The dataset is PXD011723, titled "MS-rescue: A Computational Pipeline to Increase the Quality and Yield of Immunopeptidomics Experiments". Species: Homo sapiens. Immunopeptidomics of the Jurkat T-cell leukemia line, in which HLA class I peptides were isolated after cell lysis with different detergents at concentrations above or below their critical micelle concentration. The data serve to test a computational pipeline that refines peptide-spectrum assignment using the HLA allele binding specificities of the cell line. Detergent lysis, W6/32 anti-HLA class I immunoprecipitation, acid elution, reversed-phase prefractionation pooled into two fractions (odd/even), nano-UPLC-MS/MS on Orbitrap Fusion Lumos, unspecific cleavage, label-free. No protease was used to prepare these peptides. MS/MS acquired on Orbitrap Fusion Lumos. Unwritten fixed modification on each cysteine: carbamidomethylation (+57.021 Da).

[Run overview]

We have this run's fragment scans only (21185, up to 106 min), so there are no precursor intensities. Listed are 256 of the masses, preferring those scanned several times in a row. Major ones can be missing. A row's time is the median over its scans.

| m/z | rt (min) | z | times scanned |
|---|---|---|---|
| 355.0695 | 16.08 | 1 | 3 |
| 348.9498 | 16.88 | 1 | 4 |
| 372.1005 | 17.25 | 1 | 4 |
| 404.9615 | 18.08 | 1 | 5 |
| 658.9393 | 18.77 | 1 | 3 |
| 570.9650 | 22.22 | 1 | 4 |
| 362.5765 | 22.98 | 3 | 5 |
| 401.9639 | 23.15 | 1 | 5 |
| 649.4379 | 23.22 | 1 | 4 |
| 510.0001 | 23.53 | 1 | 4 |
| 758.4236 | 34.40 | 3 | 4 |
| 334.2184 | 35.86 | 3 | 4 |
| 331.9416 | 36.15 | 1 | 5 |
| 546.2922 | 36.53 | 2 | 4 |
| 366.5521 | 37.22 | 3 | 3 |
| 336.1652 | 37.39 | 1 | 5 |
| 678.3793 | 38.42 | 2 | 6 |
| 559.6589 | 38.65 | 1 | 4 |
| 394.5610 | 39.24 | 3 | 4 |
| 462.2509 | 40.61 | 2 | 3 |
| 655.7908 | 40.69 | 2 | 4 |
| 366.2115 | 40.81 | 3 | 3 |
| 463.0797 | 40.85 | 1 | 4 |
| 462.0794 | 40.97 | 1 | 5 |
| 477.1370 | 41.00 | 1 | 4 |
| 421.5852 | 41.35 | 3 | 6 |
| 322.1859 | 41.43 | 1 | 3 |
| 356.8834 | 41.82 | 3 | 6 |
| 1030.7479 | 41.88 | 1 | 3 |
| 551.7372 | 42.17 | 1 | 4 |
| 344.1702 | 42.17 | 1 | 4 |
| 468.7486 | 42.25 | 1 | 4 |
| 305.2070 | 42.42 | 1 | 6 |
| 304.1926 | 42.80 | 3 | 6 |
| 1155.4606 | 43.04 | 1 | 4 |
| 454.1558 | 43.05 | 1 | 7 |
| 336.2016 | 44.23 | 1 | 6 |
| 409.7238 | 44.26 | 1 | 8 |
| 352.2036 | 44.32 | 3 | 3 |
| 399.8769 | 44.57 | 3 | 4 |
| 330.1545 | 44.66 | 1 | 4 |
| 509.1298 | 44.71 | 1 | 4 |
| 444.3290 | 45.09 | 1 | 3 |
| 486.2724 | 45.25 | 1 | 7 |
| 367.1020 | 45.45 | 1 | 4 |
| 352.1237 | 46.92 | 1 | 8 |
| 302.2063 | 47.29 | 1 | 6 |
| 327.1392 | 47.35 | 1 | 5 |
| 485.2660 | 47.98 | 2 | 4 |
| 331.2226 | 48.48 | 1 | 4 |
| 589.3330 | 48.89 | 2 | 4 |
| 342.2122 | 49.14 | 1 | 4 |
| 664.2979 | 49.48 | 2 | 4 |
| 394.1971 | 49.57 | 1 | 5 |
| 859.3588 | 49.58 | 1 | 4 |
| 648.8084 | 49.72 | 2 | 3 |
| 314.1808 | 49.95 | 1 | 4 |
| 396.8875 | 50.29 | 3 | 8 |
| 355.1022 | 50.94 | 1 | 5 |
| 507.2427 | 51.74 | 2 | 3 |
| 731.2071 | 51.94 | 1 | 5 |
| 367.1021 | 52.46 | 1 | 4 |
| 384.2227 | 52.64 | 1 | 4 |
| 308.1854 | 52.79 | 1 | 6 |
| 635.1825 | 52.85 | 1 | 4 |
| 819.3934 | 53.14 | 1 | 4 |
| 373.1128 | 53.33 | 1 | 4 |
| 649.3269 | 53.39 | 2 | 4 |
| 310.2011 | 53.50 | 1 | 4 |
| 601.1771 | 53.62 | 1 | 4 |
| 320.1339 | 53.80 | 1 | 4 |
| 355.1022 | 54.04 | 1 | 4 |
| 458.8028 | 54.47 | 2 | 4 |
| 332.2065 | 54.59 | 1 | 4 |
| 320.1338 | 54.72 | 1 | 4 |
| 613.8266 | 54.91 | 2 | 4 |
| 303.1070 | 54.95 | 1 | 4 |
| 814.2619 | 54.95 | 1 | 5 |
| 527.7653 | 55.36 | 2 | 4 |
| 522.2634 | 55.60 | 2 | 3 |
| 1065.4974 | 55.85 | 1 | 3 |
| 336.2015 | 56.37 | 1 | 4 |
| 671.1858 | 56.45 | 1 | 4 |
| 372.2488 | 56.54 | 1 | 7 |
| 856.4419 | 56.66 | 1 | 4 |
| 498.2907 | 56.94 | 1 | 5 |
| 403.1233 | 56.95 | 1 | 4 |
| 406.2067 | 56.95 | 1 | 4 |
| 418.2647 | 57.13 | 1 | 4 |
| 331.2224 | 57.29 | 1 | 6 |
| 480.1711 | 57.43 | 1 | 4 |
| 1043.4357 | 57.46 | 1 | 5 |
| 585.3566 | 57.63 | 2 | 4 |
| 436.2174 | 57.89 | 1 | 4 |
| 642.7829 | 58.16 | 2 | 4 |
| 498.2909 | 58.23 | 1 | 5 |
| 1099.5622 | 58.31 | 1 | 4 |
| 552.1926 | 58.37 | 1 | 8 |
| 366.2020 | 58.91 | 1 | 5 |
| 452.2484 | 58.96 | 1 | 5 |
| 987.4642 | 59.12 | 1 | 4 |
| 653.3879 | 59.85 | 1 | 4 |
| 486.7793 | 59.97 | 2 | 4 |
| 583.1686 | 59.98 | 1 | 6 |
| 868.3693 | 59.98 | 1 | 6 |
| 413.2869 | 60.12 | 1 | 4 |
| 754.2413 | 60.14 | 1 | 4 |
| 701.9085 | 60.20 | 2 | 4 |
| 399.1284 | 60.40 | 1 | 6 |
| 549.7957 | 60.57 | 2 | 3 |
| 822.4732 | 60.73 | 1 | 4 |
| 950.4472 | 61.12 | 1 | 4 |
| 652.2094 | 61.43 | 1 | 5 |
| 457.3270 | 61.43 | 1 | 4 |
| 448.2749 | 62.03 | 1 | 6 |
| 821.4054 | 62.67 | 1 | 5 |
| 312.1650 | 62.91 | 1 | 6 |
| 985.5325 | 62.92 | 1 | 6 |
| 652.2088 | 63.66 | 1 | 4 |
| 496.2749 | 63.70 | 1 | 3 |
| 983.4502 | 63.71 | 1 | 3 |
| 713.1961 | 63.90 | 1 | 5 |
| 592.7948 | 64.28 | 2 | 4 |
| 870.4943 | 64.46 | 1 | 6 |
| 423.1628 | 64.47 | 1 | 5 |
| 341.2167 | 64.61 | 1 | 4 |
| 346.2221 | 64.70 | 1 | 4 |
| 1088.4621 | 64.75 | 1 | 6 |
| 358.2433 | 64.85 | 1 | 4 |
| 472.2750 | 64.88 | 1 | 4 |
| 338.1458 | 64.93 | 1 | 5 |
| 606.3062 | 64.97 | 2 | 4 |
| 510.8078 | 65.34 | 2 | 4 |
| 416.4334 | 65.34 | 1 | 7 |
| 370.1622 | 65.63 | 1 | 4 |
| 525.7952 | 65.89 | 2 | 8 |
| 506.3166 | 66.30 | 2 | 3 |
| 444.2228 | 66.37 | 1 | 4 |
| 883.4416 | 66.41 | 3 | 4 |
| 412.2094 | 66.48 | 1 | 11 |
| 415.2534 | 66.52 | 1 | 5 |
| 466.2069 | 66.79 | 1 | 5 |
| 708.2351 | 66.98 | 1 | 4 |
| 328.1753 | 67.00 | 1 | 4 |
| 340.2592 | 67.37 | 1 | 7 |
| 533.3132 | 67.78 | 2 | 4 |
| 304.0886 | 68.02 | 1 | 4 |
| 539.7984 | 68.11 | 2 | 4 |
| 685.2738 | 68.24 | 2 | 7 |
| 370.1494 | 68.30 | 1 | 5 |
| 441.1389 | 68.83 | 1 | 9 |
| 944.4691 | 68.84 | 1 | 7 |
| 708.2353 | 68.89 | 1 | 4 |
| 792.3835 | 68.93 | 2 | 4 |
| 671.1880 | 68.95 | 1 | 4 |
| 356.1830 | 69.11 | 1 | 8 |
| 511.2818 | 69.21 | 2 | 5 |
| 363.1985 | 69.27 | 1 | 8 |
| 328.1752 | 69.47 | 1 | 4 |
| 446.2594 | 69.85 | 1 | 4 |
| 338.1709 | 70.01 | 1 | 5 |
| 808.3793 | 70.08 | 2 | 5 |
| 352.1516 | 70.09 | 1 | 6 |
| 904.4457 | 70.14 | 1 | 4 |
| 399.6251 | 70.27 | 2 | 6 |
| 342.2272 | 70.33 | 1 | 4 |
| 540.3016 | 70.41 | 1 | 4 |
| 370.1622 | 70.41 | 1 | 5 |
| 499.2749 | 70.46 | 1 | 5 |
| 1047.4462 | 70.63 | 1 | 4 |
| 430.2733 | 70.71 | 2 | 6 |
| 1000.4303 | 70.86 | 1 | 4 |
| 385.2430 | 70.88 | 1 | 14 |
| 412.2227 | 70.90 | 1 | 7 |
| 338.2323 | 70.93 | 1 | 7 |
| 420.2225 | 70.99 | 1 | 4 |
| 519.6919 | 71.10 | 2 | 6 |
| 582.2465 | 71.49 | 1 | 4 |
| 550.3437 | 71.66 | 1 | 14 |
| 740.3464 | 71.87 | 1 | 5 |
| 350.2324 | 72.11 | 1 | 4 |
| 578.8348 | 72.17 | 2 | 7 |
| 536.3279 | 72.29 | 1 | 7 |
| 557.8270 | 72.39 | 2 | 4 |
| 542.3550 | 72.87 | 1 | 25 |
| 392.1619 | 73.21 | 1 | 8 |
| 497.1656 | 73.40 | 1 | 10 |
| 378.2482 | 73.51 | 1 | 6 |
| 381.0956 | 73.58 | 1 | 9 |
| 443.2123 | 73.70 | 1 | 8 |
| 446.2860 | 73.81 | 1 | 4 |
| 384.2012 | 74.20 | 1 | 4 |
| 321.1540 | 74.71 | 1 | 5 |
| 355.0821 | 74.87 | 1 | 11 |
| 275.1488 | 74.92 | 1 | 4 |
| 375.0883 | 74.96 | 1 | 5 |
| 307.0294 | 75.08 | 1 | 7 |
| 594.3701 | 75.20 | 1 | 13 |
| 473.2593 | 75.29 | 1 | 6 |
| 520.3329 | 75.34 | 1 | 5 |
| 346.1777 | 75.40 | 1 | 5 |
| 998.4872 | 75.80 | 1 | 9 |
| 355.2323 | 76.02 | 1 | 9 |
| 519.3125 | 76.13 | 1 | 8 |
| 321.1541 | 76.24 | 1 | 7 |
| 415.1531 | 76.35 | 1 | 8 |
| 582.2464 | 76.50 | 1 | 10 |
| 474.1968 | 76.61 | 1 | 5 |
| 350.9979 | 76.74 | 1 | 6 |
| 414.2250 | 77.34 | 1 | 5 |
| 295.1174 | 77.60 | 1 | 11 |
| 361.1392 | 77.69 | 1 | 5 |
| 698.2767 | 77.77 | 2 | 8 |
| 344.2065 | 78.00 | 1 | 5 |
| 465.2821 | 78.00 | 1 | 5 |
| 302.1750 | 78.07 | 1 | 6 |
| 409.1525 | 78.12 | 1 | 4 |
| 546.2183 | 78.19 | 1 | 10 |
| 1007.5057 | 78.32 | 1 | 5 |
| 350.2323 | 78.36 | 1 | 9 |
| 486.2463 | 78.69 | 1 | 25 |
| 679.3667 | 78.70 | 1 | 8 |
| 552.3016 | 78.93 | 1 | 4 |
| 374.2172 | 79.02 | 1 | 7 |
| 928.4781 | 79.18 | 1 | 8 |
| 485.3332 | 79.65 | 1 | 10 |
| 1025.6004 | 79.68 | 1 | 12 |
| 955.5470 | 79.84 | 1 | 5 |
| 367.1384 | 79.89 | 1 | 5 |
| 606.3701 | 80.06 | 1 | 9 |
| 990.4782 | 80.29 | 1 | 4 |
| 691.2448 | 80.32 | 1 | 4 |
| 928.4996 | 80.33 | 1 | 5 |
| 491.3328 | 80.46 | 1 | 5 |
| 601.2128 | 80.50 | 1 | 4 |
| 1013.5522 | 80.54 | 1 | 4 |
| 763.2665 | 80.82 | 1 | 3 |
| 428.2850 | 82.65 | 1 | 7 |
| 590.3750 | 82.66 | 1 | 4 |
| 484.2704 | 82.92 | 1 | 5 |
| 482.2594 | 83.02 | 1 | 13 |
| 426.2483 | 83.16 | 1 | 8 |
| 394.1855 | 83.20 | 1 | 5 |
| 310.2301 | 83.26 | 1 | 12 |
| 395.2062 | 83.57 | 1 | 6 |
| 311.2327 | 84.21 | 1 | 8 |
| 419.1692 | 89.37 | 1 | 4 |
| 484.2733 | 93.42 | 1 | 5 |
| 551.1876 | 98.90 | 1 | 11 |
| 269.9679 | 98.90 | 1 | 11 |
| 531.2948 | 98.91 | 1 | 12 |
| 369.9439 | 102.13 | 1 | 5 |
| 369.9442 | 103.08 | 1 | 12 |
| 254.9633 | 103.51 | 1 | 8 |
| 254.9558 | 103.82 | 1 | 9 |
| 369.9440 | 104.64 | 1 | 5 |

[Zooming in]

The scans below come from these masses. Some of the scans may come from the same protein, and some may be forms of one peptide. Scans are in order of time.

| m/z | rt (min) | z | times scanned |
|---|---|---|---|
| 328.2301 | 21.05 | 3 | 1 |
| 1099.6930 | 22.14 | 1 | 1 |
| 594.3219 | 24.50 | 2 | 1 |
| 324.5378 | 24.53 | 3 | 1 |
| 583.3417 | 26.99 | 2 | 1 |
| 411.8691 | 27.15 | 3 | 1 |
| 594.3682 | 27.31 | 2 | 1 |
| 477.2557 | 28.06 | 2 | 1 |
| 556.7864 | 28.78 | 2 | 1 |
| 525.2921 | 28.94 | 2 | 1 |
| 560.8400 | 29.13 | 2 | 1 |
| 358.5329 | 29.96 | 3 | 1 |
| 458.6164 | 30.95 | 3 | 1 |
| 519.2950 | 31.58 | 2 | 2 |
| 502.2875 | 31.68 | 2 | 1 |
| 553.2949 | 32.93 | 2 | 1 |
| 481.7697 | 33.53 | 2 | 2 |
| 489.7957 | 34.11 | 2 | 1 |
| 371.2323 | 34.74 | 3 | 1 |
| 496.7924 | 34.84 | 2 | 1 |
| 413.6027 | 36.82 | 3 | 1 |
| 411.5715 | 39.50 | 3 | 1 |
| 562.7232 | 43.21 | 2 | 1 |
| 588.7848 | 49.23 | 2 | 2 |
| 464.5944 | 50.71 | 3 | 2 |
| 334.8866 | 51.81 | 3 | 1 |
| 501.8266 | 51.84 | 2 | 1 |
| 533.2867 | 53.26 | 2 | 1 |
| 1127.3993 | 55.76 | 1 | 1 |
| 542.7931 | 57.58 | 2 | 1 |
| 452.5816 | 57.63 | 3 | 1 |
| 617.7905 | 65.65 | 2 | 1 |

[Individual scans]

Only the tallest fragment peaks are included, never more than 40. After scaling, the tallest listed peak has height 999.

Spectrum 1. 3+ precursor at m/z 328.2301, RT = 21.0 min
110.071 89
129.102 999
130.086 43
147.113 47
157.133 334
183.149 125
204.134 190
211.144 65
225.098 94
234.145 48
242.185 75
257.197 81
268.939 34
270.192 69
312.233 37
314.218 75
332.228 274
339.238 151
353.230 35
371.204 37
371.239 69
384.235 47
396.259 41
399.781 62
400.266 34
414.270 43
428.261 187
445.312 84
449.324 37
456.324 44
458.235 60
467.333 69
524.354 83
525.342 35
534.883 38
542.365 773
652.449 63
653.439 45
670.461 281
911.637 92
Assignment: ALKKPIKGK
Conf.: 99%
Alternatives: none
From: N-lysine methyltransferase KMT5A (KMT5A, Q9NQR1)
Annotation: 129.102 [y1-H2O]; 130.086 [y1-NH3]; 147.113 [y1]; 157.133 [a2]; 183.149 [internal-PI-CO]; 204.134 [y2]; 211.144 [internal-PI]; 242.185 [internal-LK]; 257.197 [internal-KK]; 314.218 [y3-H2O]; 332.228 [y3]; 339.238 [internal-KPI]; 396.259 [internal-PIKG]; 399.781 [y7++]; 445.312 [y4]; 456.324 [y8++]; 467.333 [internal-LKKP]; 525.342 [y5-NH3]; 542.365 [y5]; 653.439 [y6-NH3]; 670.461 [y6]; 911.637 [y8]

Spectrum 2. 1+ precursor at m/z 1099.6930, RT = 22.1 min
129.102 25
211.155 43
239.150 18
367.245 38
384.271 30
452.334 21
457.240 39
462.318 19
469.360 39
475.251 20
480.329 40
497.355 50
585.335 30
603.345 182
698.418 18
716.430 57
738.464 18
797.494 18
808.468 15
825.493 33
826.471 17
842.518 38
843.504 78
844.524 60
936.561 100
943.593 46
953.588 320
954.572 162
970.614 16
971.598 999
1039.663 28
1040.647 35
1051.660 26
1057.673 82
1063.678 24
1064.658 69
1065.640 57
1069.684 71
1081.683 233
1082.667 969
Assignment: RVKLPSGSKK
Conf.: 99%
Alternatives: none
From: Large ribosomal subunit protein uL2 (RPL8, P62917)
Annotation: 129.102 [y1-H2O]; 384.271 [b3]; 457.240 [internal-PSGSK]; 469.360 [a4]; 497.355 [b4]; 585.335 [y6-H2O]; 603.345 [y6]; 698.418 [y7-H2O]; 716.430 [y7]; 738.464 [b7]; 797.494 [a8]; 808.468 [b8-NH3]; 825.493 [b8]; 844.524 [y8]; 936.561 [b9-NH3]; 943.593 [y9]; 953.588 [b9]; 1081.683 [precursor-H2O]; 1082.667 [precursor-NH3]

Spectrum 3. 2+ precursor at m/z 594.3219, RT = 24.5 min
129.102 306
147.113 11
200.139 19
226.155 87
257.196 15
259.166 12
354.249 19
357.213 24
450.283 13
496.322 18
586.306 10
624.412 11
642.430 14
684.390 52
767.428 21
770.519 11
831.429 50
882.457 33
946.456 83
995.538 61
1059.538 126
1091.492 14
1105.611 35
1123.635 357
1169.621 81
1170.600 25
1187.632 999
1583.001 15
Assignment: KIDM(ox)PHRFK
Conf.: 90%
Alternatives: none
From: Protein kinase C theta type (PRKCQ, Q04759)
Annotation: 129.102 [y1-H2O]; 147.113 [y1]; 357.213 [b3]; 450.283 [y3]; 684.390 [y5]; 767.428 [y6-CH4SO]; 831.429 [y6]; 882.457 [y7-CH4SO]; 946.456 [y7]; 995.538 [y8-CH4SO]; 1059.538 [y8]; 1187.632 [precursor]

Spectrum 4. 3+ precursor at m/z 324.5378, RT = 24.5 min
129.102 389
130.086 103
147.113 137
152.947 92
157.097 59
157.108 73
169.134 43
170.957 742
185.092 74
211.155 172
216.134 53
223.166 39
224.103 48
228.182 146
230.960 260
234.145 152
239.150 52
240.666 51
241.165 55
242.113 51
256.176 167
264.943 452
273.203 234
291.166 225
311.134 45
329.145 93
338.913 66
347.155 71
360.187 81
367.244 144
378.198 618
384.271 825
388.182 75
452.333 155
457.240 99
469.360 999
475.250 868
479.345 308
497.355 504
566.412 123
Compared with scan 2, this peptide measures about 128.09 Da lighter. The peaks in common include scan 2's b3 and b4. Shifted by that mass: that scan's y6 to 475.250 (y5 here).
Assignment: RVKLPSGSK
Conf.: 99%
Alternatives: none
From: Large ribosomal subunit protein uL2 (RPL8, P62917)
Annotation: 129.102 [y1-H2O]; 130.086 [y1-NH3]; 147.113 [y1]; 157.097 [internal-PS-CO]; 185.092 [internal-PS]; 216.134 [y2-H2O]; 224.103 [internal-PSG-H2O]; 228.182 [a2]; 234.145 [y2]; 239.150 [b2-NH3]; 240.666 [b4-NH3++]; 242.113 [internal-PSG]; 256.176 [b2]; 291.166 [y3]; 329.145 [internal-PSGS]; 360.187 [y4-H2O]; 367.244 [b3-NH3]; 378.198 [y4]; 384.271 [b3]; 457.240 [y5-H2O]; 469.360 [a4]; 475.250 [y5]; 479.345 [b4-H2O]; 497.355 [b4]

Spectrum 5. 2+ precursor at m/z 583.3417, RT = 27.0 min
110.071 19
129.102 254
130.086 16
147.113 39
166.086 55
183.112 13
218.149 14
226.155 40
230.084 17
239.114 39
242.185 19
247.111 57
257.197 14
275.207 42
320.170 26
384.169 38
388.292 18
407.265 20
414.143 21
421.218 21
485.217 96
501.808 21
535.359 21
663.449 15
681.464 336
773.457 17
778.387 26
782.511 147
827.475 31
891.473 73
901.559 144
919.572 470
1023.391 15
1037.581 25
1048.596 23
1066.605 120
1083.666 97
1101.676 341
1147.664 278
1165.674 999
Assignment: VM(ox)HTPPVLKK
Conf.: 99%
Alternatives: none
From: Proliferation marker protein Ki-67 (MKI67, P46013)
Annotation: 110.071 [imm(H)]; 129.102 [y1-H2O]; 130.086 [y1-NH3]; 147.113 [y1]; 183.112 [b2-CH4SO]; 239.114 [internal-HT]; 242.185 [internal-LK]; 247.111 [b2]; 257.197 [y2-H2O]; 275.207 [y2]; 320.170 [b3-CH4SO]; 384.169 [b3]; 388.292 [y3]; 407.265 [internal-PPVL]; 421.218 [b4-CH4SO]; 485.217 [b4]; 535.359 [internal-PPVLK]; 681.464 [y6]; 778.387 [b7]; 782.511 [y7]; 827.475 [b8-CH4SO]; 891.473 [b8]; 901.559 [y8-H2O]; 919.572 [y8]; 1048.596 [y9-H2O]; 1066.605 [y9]; 1165.674 [precursor]

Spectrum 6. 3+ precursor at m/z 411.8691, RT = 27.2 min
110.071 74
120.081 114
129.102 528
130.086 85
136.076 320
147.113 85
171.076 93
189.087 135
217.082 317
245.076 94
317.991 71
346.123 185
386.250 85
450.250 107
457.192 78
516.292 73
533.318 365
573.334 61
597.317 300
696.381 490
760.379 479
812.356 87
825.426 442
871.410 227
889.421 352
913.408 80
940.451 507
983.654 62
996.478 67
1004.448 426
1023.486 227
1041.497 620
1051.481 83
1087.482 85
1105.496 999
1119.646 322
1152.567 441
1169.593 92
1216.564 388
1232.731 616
Assignment: KTDEYFRM(ox)K
Conf.: 99%
Alternatives: none
From: TBC1 domain family member 15 (TBC1D15, Q8TC07) (or a close relative)
Annotation: 120.081 [imm(F)]; 129.102 [y1-H2O]; 130.086 [y1-NH3]; 136.076 [imm(Y)]; 147.113 [y1]; 189.087 [internal-TD-CO]; 217.082 [internal-TD]; 245.076 [internal-DE]; 346.123 [internal-TDE]; 386.250 [y3-CH4SO]; 450.250 [y3]; 457.192 [b4-NH3]; 533.318 [y4-CH4SO]; 597.317 [y4]; 696.381 [y5-CH4SO]; 760.379 [y5]; 825.426 [y6-CH4SO]; 871.410 [y6-H2O]; 889.421 [y6]; 940.451 [b7]; 1004.448 [y7]; 1023.486 [b8-CH4SO]; 1041.497 [y8-CH4SO]; 1087.482 [b8]; 1105.496 [y8]

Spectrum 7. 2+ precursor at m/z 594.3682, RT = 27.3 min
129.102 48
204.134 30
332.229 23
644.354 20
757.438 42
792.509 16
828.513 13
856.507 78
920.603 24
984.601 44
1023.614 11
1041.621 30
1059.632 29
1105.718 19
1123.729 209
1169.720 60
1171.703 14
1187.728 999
Assignment: RVM(ox)QIIVKGK
Conf.: 99%
Alternatives: none
From: Protein kinase C theta type (PRKCQ, Q04759)
Annotation: 129.102 [y1-H2O]; 204.134 [y2]; 332.229 [y3]; 644.354 [b5]; 757.438 [b6]; 792.509 [b7-CH4SO]; 828.513 [a7]; 856.507 [b7]; 920.603 [b8-CH4SO]; 984.601 [b8]; 1023.614 [b9-H2O]; 1041.621 [b9]; 1187.728 [precursor]

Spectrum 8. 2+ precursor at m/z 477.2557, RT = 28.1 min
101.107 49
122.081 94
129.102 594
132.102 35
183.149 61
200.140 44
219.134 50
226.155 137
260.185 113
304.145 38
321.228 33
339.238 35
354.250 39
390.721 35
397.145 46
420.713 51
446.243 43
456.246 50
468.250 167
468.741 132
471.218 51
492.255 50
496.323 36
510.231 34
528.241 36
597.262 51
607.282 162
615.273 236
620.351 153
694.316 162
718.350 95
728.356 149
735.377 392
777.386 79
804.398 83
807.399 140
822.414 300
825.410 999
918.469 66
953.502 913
Assignment: KPLSGHSDL
Conf.: 65%
Alternatives: KLPSGHSDL [5%]
Annotation for the leading candidate: 101.107 [a1]; 132.102 [y1]; 226.155 [b2]; 321.228 [b3-H2O]; 339.238 [b3]; 397.145 [internal-GHSD]; 468.250 [precursor-H2O++]; 468.741 [precursor-NH3++]; 471.218 [y4]; 492.255 [internal-PLSGH]; 510.231 [y5-H2O]; 528.241 [y5]; 597.262 [y6-H2O]; 615.273 [y6]; 620.351 [b6]; 728.356 [y7]; 804.398 [b8-H2O]; 807.399 [y8-H2O]; 822.414 [b8]; 825.410 [y8]; 953.502 [precursor]

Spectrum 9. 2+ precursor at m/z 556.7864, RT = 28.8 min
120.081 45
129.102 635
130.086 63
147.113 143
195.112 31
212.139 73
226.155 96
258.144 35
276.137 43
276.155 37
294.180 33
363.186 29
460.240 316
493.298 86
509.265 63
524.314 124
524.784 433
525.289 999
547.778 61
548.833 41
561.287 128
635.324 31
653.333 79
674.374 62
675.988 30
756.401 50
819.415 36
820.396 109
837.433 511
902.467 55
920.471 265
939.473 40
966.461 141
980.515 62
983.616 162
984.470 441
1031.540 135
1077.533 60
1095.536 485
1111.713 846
Assignment: KM(ox)YLTPSEK
Conf.: 99%
Alternatives: none
From: Cytoplasmic FMR1-interacting protein 2 (CYFIP2, Q96F07)
Annotation: 129.102 [y1-H2O]; 130.086 [y1-NH3]; 147.113 [y1]; 212.139 [b2-CH4SO]; 258.144 [y2-H2O]; 276.137 [b2]; 276.155 [y2]; 363.186 [y3]; 460.240 [y4]; 524.784 [precursor-CH4SO++]; 547.778 [precursor-H2O++]; 561.287 [y5]; 635.324 [b5-H2O]; 653.333 [b5]; 674.374 [y6]; 820.396 [b7-NH3]; 902.467 [b8-CH4SO]; 920.471 [y8-CH4SO]; 966.461 [b8]; 984.470 [y8]

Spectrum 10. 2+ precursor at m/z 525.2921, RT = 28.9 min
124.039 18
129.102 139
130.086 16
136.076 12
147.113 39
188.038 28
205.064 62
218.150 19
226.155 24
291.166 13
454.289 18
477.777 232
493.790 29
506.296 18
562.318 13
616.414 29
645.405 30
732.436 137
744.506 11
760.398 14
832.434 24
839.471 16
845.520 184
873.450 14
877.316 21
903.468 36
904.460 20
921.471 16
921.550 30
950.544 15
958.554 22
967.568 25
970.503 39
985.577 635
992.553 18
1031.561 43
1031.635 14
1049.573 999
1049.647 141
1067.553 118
Assignment: GM(ox)ISGRLTAK
Conf.: 99%
Alternatives: none
From: ATP-dependent RNA helicase DHX29 (DHX29, Q7Z478)
Annotation: 129.102 [y1-H2O]; 130.086 [y1-NH3]; 147.113 [y1]; 205.064 [b2]; 218.150 [y2]; 645.405 [y6]; 732.436 [y7]; 832.434 [b8]; 839.471 [b9-CH4SO]; 845.520 [y8]; 903.468 [b9]; 992.553 [y9]; 1049.573 [precursor]

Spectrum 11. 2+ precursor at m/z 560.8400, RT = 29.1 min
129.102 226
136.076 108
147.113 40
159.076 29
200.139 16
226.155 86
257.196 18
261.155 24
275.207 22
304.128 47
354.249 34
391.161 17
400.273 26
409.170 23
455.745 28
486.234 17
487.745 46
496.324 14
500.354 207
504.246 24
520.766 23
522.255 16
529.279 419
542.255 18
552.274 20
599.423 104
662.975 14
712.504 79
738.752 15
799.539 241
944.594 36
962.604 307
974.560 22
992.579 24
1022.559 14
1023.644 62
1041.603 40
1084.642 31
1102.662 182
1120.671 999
Assignment: GTYSLVPKKK
Conf.: 99%
Alternatives: none
From: Histone-lysine N-methyltransferase EHMT1 (EHMT1, Q9H9B1)
Annotation: 129.102 [y1-H2O]; 136.076 [imm(Y)]; 147.113 [y1]; 159.076 [b2]; 257.196 [y2-H2O]; 275.207 [y2]; 304.128 [b3-H2O]; 354.249 [internal-PKK]; 391.161 [b4-H2O]; 400.273 [y7++]; 409.170 [b4]; 500.354 [y4]; 504.246 [b5-H2O]; 522.255 [b5]; 599.423 [y5]; 712.504 [y6]; 799.539 [y7]; 944.594 [y8-H2O]; 962.604 [y8]; 974.560 [b9]; 1120.671 [precursor]

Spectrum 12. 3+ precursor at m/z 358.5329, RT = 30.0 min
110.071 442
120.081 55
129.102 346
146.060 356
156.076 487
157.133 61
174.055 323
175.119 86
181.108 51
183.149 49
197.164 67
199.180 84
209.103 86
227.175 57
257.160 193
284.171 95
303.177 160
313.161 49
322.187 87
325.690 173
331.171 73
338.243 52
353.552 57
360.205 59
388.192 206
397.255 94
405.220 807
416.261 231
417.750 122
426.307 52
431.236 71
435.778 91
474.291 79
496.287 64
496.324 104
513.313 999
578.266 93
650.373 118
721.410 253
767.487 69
Assignment: unknown

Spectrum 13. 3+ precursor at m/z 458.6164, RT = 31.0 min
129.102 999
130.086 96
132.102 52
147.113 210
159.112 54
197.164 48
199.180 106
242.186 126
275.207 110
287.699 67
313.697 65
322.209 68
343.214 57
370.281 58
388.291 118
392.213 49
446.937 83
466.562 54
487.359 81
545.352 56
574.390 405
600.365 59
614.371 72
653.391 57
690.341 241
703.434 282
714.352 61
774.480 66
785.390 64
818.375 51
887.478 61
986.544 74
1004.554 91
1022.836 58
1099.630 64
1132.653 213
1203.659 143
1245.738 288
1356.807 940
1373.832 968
Assignment: KLKETAESVLKK
Conf.: 99%
Alternatives: none
From: Heat shock 70 kDa protein 4 (HSPA4, P34932)
Annotation: 129.102 [y1-H2O]; 130.086 [y1-NH3]; 147.113 [y1]; 242.186 [b2]; 275.207 [y2]; 287.699 [y5++]; 343.214 [y6-H2O++]; 370.281 [b3]; 388.291 [y3]; 392.213 [b7-NH3++]; 487.359 [y4]; 574.390 [y5]; 600.365 [b5]; 614.371 [b11++]; 653.391 [b6-H2O]; 703.434 [y6]; 887.478 [b8]; 986.544 [b9]; 1004.554 [y9]; 1099.630 [b10]; 1132.653 [y10]; 1245.738 [y11]; 1373.832 [precursor]

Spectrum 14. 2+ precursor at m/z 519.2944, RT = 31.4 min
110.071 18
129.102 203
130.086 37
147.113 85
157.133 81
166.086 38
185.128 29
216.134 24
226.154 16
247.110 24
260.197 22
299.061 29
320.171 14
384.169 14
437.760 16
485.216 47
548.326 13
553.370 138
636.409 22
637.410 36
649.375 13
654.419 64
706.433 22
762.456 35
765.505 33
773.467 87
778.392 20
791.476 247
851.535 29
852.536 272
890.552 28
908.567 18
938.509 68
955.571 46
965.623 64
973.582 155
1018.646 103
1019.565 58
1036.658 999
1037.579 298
Compared with scan 5, the neutral mass is about 128.09 Da lighter. Shared peaks include scan 5's b2, b3, b4, b7 and y1. Moved by the same mass: that scan's y3 to 260.197 (y2 here), y6 to 553.370 (y5 here), y7 to 654.419 (y6 here), y8 to 791.476 (y7 here), y9 to 938.509 (y8 here).
Assignment: VM(ox)HTPPVLK
Conf.: 99%
Alternatives: none
From: Proliferation marker protein Ki-67 (MKI67, P46013)
Annotation: 110.071 [imm(H)]; 129.102 [y1-H2O]; 130.086 [y1-NH3]; 147.113 [y1]; 247.110 [b2]; 260.197 [y2]; 320.171 [b3-CH4SO]; 384.169 [b3]; 485.216 [b4]; 553.370 [y5]; 636.409 [y6-H2O]; 654.419 [y6]; 773.467 [y7-H2O]; 778.392 [b7]; 791.476 [y7]; 938.509 [y8]; 1037.579 [precursor]

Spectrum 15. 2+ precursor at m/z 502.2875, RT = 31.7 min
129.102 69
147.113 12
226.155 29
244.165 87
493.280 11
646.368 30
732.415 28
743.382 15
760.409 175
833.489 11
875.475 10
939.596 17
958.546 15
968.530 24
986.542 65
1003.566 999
Assignment: RLFGATNPK
Conf.: 90%
Alternatives: none
From: N-alpha-acetyltransferase 15, NatA auxiliary subunit (NAA15, Q9BXJ9)
Annotation: 129.102 [y1-H2O]; 147.113 [y1]; 226.155 [y2-H2O]; 244.165 [y2]; 493.280 [precursor-H2O++]; 646.368 [b6]; 732.415 [a7]; 743.382 [b7-NH3]; 760.409 [b7]; 1003.566 [precursor]

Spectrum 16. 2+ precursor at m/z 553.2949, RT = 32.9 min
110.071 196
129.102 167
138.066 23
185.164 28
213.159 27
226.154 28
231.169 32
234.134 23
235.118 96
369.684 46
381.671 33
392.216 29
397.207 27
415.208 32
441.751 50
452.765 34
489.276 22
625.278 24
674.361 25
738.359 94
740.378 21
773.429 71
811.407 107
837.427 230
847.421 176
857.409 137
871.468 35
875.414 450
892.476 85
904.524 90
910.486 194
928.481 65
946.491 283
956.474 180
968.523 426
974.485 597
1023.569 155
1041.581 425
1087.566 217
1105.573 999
Assignment: HPDKM(ox)HLVL
Conf.: 99%
Alternatives: none
From: tRNA N(3)-cytidine methyltransferase METTL6 (METTL6, Q8TCB7)
Annotation: 110.071 [imm(H)]; 213.159 [y2-H2O]; 231.169 [y2]; 235.118 [b2]; 381.671 [b6++]; 625.278 [b5]; 738.359 [internal-PDKM(ox)HL]; 847.421 [a7]; 857.409 [b7-H2O]; 871.468 [y7]; 875.414 [b7]; 904.524 [y8-CH4SO]; 910.486 [b8-CH4SO]; 946.491 [a8]; 956.474 [b8-H2O]; 968.523 [y8]; 974.485 [b8]; 1105.573 [precursor]

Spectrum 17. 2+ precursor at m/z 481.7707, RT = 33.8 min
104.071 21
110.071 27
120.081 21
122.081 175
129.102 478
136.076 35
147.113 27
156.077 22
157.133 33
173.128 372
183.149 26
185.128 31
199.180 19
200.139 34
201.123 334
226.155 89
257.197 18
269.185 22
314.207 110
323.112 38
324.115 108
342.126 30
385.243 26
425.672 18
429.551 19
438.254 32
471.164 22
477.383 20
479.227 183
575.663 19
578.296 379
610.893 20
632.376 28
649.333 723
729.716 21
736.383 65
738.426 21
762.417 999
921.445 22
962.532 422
Assignment: TVLAAVCTK
Conf.: 90%
Alternatives: TVLAVACTK [5%]
From: Presenilin-associated rhomboid-like protein, mitochondrial (PARL, Q9H300)
Annotation for the leading candidate: 129.102 [y1-H2O]; 147.113 [y1]; 157.133 [internal-LA-CO]; 173.128 [a2]; 185.128 [internal-LA]; 201.123 [b2]; 314.207 [b3]; 385.243 [b4]; 578.296 [y5]; 649.333 [y6]; 762.417 [y7]; 962.532 [precursor]

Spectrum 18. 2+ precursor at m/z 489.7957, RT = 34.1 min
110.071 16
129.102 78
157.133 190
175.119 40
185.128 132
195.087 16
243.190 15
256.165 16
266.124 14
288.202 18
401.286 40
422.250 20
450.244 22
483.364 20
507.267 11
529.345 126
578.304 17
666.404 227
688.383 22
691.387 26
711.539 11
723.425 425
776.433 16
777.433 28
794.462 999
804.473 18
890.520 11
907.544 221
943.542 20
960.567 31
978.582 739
Assignment: ALAGHQLIR
Conf.: 99%
Alternatives: none
From: DNA-dependent protein kinase catalytic subunit (PRKDC, P78527)
Annotation: 110.071 [imm(H)]; 157.133 [a2]; 175.119 [y1]; 185.128 [b2]; 195.087 [internal-GH]; 256.165 [b3]; 266.124 [internal-HQ]; 288.202 [y2]; 401.286 [y3]; 422.250 [a5]; 450.244 [b5]; 529.345 [y4]; 578.304 [b6]; 666.404 [y5]; 691.387 [b7]; 723.425 [y6]; 777.433 [y7-NH3]; 794.462 [y7]; 804.473 [b8]; 890.520 [y8-NH3]; 907.544 [y8]; 978.582 [precursor]

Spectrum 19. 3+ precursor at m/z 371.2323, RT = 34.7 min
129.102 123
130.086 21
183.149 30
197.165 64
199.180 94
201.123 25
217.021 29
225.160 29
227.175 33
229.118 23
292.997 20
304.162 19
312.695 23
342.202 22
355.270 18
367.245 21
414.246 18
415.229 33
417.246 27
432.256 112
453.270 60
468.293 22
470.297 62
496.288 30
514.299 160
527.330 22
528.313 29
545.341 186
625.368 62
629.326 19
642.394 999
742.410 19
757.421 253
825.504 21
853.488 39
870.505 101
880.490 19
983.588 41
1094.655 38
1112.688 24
Assignment: KLLDPIREK
Conf.: 99%
Alternatives: none
From: Tyrosine--tRNA ligase, cytoplasmic (YARS1, P54577)
Annotation: 129.102 [y1-H2O]; 130.086 [y1-NH3]; 199.180 [internal-LL-CO]; 201.123 [internal-LD-CO]; 225.160 [b2-NH3]; 227.175 [internal-LL]; 229.118 [internal-LD]; 312.695 [y5-H2O++]; 342.202 [internal-LLD]; 355.270 [b3]; 367.245 [internal-PIR]; 414.246 [y3-H2O]; 415.229 [y3-NH3]; 432.256 [y3]; 453.270 [b4-NH3]; 470.297 [b4]; 496.288 [internal-PIRE]; 527.330 [y4-H2O]; 528.313 [y4-NH3]; 545.341 [y4]; 625.368 [y5-NH3]; 642.394 [y5]; 757.421 [y6]; 870.505 [y7]; 983.588 [y8]

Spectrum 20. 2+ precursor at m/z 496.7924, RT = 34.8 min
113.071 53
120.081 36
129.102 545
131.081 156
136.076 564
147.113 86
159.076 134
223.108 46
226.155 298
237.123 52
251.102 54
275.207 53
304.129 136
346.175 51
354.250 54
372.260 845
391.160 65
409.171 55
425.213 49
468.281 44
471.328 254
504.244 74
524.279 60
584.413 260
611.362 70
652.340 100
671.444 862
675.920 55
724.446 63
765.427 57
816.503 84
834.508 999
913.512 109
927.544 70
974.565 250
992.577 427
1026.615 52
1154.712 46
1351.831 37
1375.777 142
Relative to scan 11, the neutral mass is about 128.10 Da lighter. Shared peaks include scan 11's b2, b4, y1 and y2. Moved by the same mass: scan 11's y4 to 372.260 (y3 here), y5 to 471.328 (y4 here), y6 to 584.413 (y5 here), y7 to 671.444 (y6 here), y8 to 834.508 (y7 here).
Assignment: GTYSLVPKK
Conf.: 99%
Alternatives: none
From: Histone-lysine N-methyltransferase EHMT1 (EHMT1, Q9H9B1)
Annotation: 129.102 [y1-H2O]; 131.081 [a2]; 136.076 [imm(Y)]; 147.113 [y1]; 159.076 [b2]; 223.108 [internal-YS-CO]; 226.155 [internal-PK]; 251.102 [internal-YS]; 275.207 [y2]; 304.129 [b3-H2O]; 354.250 [y3-H2O]; 372.260 [y3]; 391.160 [b4-H2O]; 409.171 [b4]; 468.281 [y8++]; 471.328 [y4]; 504.244 [b5-H2O]; 584.413 [y5]; 671.444 [y6]; 816.503 [y7-H2O]; 834.508 [y7]; 992.577 [precursor]

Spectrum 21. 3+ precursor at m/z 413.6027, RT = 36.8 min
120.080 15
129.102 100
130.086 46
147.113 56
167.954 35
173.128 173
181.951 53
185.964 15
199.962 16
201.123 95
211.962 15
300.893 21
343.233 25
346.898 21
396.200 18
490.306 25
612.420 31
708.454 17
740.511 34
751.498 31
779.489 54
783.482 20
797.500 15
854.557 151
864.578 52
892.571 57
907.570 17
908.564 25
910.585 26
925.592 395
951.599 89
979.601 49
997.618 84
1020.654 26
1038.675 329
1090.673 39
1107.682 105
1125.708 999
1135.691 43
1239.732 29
Assignment: LSLANKRLPVK
Conf.: 99%
Alternatives: none
From: U3 small nucleolar RNA-associated protein NOL7 (NOL7, Q9UMY1)
Annotation: 129.102 [y1-H2O]; 130.086 [y1-NH3]; 147.113 [y1]; 173.128 [a2]; 201.123 [b2]; 343.233 [y3]; 346.898 [y9+++]; 612.420 [y5]; 740.511 [y6]; 783.482 [b7]; 854.557 [y7]; 908.564 [y8-NH3]; 925.592 [y8]; 1038.675 [y9]; 1125.708 [y10]

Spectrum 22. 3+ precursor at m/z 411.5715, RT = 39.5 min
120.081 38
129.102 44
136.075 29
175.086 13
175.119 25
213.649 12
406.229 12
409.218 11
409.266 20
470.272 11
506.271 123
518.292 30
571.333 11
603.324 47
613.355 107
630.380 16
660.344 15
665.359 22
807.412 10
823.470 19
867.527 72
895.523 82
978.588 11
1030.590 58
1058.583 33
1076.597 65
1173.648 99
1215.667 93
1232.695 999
Assignment: RLRFGPPAYR
Conf.: 99%
Alternatives: none
From: Mitochondrial-processing peptidase subunit alpha (PMPCA, Q10713)
Annotation: 120.081 [imm(F)]; 136.075 [imm(Y)]; 175.119 [y1]; 213.649 [b3++]; 409.218 [y3]; 409.266 [b3-NH3]; 506.271 [y4]; 603.324 [y5]; 613.355 [b5-NH3]; 630.380 [b5]; 660.344 [y6]; 807.412 [y7]; 867.527 [a8]; 895.523 [b8]; 1030.590 [a9]; 1058.583 [b9]; 1076.597 [y9]; 1232.695 [precursor]

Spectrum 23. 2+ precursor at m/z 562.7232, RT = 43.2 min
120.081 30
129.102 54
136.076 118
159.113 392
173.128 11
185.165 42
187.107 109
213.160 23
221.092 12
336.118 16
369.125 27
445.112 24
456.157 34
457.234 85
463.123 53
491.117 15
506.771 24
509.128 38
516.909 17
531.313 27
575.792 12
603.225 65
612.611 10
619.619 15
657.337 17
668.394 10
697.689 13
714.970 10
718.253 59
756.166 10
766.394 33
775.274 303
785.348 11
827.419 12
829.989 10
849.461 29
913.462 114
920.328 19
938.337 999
Assignment: none found

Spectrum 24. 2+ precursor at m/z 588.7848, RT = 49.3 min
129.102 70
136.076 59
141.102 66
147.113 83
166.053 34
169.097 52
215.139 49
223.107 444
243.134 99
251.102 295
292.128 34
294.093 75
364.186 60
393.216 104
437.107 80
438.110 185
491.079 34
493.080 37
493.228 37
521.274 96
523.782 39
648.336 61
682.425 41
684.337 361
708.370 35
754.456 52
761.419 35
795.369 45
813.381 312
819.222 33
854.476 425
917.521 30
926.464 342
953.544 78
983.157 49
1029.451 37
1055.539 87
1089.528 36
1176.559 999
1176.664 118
Assignment: SYLEYQKVM(ox)
Conf.: 99%
Alternatives: none
From: Structural maintenance of chromosomes protein 2 (SMC2, O95347)
Annotation: 136.076 [imm(Y)]; 166.053 [y1]; 215.139 [internal-LE-CO]; 223.107 [a2]; 243.134 [internal-LE]; 251.102 [b2]; 292.128 [internal-YQ]; 364.186 [b3]; 393.216 [y3]; 493.228 [b4]; 521.274 [y4]; 684.337 [y5]; 795.369 [y6-H2O]; 813.381 [y6]; 926.464 [y7]; 1089.528 [y8]; 1176.559 [precursor]

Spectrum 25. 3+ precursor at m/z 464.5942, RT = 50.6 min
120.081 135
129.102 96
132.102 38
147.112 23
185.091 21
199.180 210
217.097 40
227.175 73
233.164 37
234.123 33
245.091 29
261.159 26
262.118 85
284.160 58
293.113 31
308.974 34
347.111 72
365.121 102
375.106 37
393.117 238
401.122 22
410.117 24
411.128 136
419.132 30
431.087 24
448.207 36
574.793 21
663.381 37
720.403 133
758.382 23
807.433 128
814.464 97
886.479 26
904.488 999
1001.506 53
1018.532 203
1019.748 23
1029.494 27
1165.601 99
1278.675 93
Assignment: LLFNPSGPYQKK
Conf.: 99%
Alternatives: none
From: Chemokine-like factor (CKLF, Q9UBR5)
Annotation: 120.081 [imm(F)]; 129.102 [y1-H2O]; 147.112 [y1]; 185.091 [internal-PS]; 199.180 [a2]; 227.175 [b2]; 233.164 [internal-LF-CO]; 234.123 [internal-FN-CO]; 261.159 [internal-LF]; 262.118 [internal-FN]; 574.793 [y10-NH3++]; 663.381 [y5]; 720.403 [y6]; 807.433 [y7]; 886.479 [y8-H2O]; 904.488 [y8]; 1001.506 [y9-NH3]; 1018.532 [y9]; 1165.601 [y10]; 1278.675 [y11]

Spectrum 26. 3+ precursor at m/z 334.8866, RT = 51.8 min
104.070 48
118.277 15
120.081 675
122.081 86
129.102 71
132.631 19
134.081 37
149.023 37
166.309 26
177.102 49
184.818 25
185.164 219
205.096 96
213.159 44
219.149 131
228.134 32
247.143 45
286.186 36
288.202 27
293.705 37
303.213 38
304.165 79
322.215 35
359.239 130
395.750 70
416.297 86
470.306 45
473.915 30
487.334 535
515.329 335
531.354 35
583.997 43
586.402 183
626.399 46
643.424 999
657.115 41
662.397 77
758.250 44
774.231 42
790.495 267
Assignment: IVFGVALRK
Conf.: 99%
Alternatives: none
From: Neutral amino acid transporter B(0) (SLC1A5, Q15758)
Annotation: 120.081 [imm(F)]; 129.102 [y1-H2O]; 177.102 [internal-FG-CO]; 185.164 [a2]; 205.096 [internal-FG]; 213.159 [b2]; 219.149 [internal-VF-CO]; 228.134 [internal-GVA]; 247.143 [internal-VF]; 286.186 [y2-NH3]; 293.705 [y5++]; 303.213 [y2]; 304.165 [internal-VFG]; 322.215 [y6++]; 395.750 [y7++]; 416.297 [y3]; 470.306 [y4-NH3]; 487.334 [y4]; 586.402 [y5]; 626.399 [y6-NH3]; 643.424 [y6]; 790.495 [y7]

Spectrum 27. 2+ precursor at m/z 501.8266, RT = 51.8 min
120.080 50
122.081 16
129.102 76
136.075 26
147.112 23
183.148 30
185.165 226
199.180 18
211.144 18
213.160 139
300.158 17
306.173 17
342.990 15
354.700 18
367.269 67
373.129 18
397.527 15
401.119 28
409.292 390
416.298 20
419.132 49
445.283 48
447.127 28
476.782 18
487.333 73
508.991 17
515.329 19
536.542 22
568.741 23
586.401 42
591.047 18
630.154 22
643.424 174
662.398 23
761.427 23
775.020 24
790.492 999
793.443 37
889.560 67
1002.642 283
The same neutral mass as scan 26, at another charge and at about the same time. Recurring here: that scan's b2, y3, y4, y5, y6 and y7.
Assignment: IVFGVALRK
Conf.: 99%
Alternatives: none
From: Neutral amino acid transporter B(0) (SLC1A5, Q15758)
Annotation: 120.080 [imm(F)]; 129.102 [y1-H2O]; 147.112 [y1]; 185.165 [a2]; 213.160 [b2]; 416.298 [y3]; 445.283 [y8++]; 487.333 [y4]; 586.401 [y5]; 643.424 [y6]; 790.492 [y7]; 889.560 [y8]; 1002.642 [precursor]

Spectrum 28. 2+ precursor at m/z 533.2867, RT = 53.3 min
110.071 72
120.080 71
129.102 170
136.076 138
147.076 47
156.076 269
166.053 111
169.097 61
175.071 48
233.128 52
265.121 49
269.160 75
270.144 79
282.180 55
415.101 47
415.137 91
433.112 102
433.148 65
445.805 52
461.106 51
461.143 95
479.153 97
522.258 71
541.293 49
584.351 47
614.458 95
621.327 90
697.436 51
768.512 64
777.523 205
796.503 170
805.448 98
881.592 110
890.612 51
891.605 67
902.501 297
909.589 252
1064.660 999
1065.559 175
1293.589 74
Assignment: YPALVVEKM(ox)
Conf.: 99%
Alternatives: none
From: DNA-dependent protein kinase catalytic subunit (PRKDC, P78527)
Annotation: 136.076 [imm(Y)]; 166.053 [y1]; 233.128 [a2]; 522.258 [y4]; 621.327 [y5]; 805.448 [y7]; 902.501 [y8]; 1065.559 [precursor]

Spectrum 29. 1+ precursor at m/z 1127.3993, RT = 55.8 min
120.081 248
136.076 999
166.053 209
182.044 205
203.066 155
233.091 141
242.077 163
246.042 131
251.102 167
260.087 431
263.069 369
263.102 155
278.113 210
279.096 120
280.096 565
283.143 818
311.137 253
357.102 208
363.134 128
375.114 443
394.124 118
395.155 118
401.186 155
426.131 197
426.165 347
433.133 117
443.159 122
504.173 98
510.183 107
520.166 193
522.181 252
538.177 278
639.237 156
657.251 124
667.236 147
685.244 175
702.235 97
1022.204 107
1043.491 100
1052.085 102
Assignment: YFDSGDYNM(ox)
Conf.: 99%
Alternatives: none
From: Alpha-endosulfine (ENSA, O43768) (or a close relative)
Annotation: 120.081 [imm(F)]; 136.076 [imm(Y)]; 166.053 [y1]; 203.066 [internal-DS]; 242.077 [internal-DSG-H2O]; 251.102 [internal-DY-CO]; 260.087 [internal-DSG]; 263.102 [internal-FD]; 278.113 [internal-YN]; 279.096 [internal-DY]; 280.096 [y2]; 283.143 [a2]; 311.137 [b2]; 375.114 [internal-DSGD]; 426.165 [b3]; 443.159 [y3]; 657.251 [a6]; 667.236 [b6-H2O]; 685.244 [b6]; 702.235 [y6]

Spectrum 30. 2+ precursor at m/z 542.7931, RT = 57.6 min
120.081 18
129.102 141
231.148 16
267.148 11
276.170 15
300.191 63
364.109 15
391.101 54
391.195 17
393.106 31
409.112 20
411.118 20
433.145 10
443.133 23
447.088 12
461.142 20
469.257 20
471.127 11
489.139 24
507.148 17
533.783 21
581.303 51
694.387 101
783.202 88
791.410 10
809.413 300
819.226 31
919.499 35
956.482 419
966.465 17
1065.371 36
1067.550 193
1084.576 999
Assignment: KFDLSRATF
Conf.: 99%
Alternatives: none
From: Protein kinase C theta type (PRKCQ, Q04759)
Annotation: 120.081 [imm(F)]; 276.170 [b2]; 391.195 [b3]; 533.783 [precursor-H2O++]; 581.303 [y5]; 694.387 [y6]; 791.410 [y7-H2O]; 809.413 [y7]; 919.499 [b8]; 956.482 [y8]; 1084.576 [precursor]

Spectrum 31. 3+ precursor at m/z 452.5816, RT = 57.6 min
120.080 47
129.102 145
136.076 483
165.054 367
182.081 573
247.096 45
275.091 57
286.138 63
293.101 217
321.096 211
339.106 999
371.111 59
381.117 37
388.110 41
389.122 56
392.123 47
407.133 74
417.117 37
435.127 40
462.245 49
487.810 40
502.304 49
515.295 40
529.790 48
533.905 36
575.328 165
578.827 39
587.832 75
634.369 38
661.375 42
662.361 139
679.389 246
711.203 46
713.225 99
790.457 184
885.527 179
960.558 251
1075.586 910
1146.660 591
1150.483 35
Assignment: FRASLSKLGDVY
Conf.: 99%
Alternatives: none
From: Phosphoglycerate kinase 1 (PGK1, P00558) (or a close relative)
Annotation: 120.080 [imm(F)]; 136.076 [imm(Y)]; 182.081 [y1]; 286.138 [internal-LGD]; 462.245 [b4]; 575.328 [b5]; 578.827 [b11-H2O++]; 587.832 [b11++]; 634.369 [a6]; 662.361 [b6]; 790.457 [b7]; 885.527 [b8-H2O]; 960.558 [b9]; 1075.586 [b10]

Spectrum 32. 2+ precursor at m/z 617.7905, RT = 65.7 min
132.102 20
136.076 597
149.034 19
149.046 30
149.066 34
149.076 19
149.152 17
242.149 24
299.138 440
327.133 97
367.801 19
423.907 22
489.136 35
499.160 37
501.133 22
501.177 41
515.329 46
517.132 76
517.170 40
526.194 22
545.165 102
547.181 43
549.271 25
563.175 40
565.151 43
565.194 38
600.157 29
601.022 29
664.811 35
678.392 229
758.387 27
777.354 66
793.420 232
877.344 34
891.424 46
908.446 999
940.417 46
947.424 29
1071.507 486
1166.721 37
Assignment: YYDDYRVQL
Conf.: 99%
Alternatives: none
From: Centrosomal protein of 95 kDa (CEP95, Q96GE4)
Annotation: 132.102 [y1]; 136.076 [imm(Y)]; 242.149 [y2-H2O]; 299.138 [a2]; 327.133 [b2]; 515.329 [y4]; 678.392 [y5]; 793.420 [y6]; 891.424 [y7-NH3]; 908.446 [y7]; 1071.507 [y8]

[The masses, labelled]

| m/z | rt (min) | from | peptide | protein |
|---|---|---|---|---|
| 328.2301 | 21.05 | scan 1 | ALKKPIKGK | KMT5A |
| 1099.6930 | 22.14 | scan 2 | RVKLPSGSKK | RPL8 |
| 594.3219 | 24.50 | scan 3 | KIDM(ox)PHRFK | PRKCQ |
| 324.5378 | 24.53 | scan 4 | RVKLPSGSK | RPL8 |
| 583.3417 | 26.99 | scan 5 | VM(ox)HTPPVLKK | MKI67 |
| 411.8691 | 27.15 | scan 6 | KTDEYFRM(ox)K | TBC1D15 (or a close relative) |
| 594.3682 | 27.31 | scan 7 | RVM(ox)QIIVKGK | PRKCQ |
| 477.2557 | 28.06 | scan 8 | KPLSGHSDL (uncertain) | - |
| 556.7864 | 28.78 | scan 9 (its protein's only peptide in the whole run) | KM(ox)YLTPSEK | CYFIP2 (rests on one peptide) |
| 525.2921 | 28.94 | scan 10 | GM(ox)ISGRLTAK | DHX29 |
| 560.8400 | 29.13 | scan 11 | GTYSLVPKKK | EHMT1 |
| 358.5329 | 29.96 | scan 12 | unassigned | - |
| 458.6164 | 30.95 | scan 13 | KLKETAESVLKK | HSPA4 |
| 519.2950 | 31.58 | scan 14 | VM(ox)HTPPVLK | MKI67 |
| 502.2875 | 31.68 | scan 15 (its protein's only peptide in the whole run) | RLFGATNPK | NAA15 (rests on one peptide) |
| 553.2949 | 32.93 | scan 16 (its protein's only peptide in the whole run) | HPDKM(ox)HLVL | METTL6 (rests on one peptide) |
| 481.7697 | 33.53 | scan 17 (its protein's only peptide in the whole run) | TVLAAVCTK | PARL (rests on one peptide) |
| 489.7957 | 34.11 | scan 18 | ALAGHQLIR | PRKDC |
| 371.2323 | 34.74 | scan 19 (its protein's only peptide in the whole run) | KLLDPIREK | YARS1 (rests on one peptide) |
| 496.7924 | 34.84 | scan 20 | GTYSLVPKK | EHMT1 |
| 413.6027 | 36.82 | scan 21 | LSLANKRLPVK | NOL7 |
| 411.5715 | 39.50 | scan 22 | RLRFGPPAYR | PMPCA |
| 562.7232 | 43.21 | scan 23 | unassigned | - |
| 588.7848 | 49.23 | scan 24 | SYLEYQKVM(ox) | SMC2 |
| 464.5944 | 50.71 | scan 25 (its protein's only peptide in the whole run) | LLFNPSGPYQKK | CKLF (rests on one peptide) |
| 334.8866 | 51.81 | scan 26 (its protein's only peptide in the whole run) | IVFGVALRK | SLC1A5 (rests on one peptide) |
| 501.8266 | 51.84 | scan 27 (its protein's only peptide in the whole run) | IVFGVALRK | SLC1A5 (rests on one peptide) |
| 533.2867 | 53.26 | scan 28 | YPALVVEKM(ox) | PRKDC |
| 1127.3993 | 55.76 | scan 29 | YFDSGDYNM(ox) | ENSA (or a close relative) |
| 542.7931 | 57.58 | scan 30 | KFDLSRATF | PRKCQ |
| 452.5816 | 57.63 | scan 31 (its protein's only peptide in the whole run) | FRASLSKLGDVY | PGK1 (or a close relative) (rests on one peptide) |
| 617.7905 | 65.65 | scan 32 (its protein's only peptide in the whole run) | YYDDYRVQL | CEP95 (rests on one peptide) |

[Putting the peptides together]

- Scans 2 and 4: 2 peptides of Large ribosomal subunit protein uL2 (RPL8, P62917). These scans cover residues 147-156 of its 257 residues.
- Scans 3, 7 and 30: 3 peptides of Protein kinase C theta type (PRKCQ, Q04759). These scans cover residues 68-77, 227-235 and 475-483 of its 706 residues.
- Scans 5 and 14: 2 peptides of Proliferation marker protein Ki-67 (MKI67, P46013). These scans cover residues 540-549 of its 3256 residues.
- Scans 11 and 20: 2 peptides of Histone-lysine N-methyltransferase EHMT1 (EHMT1, Q9H9B1). These scans cover residues 294-303 of its 1298 residues.
- Scans 18 and 28: 2 peptides of DNA-dependent protein kinase catalytic subunit (PRKDC, P78527). These scans cover residues 28-36 and 3442-3450 of its 4128 residues.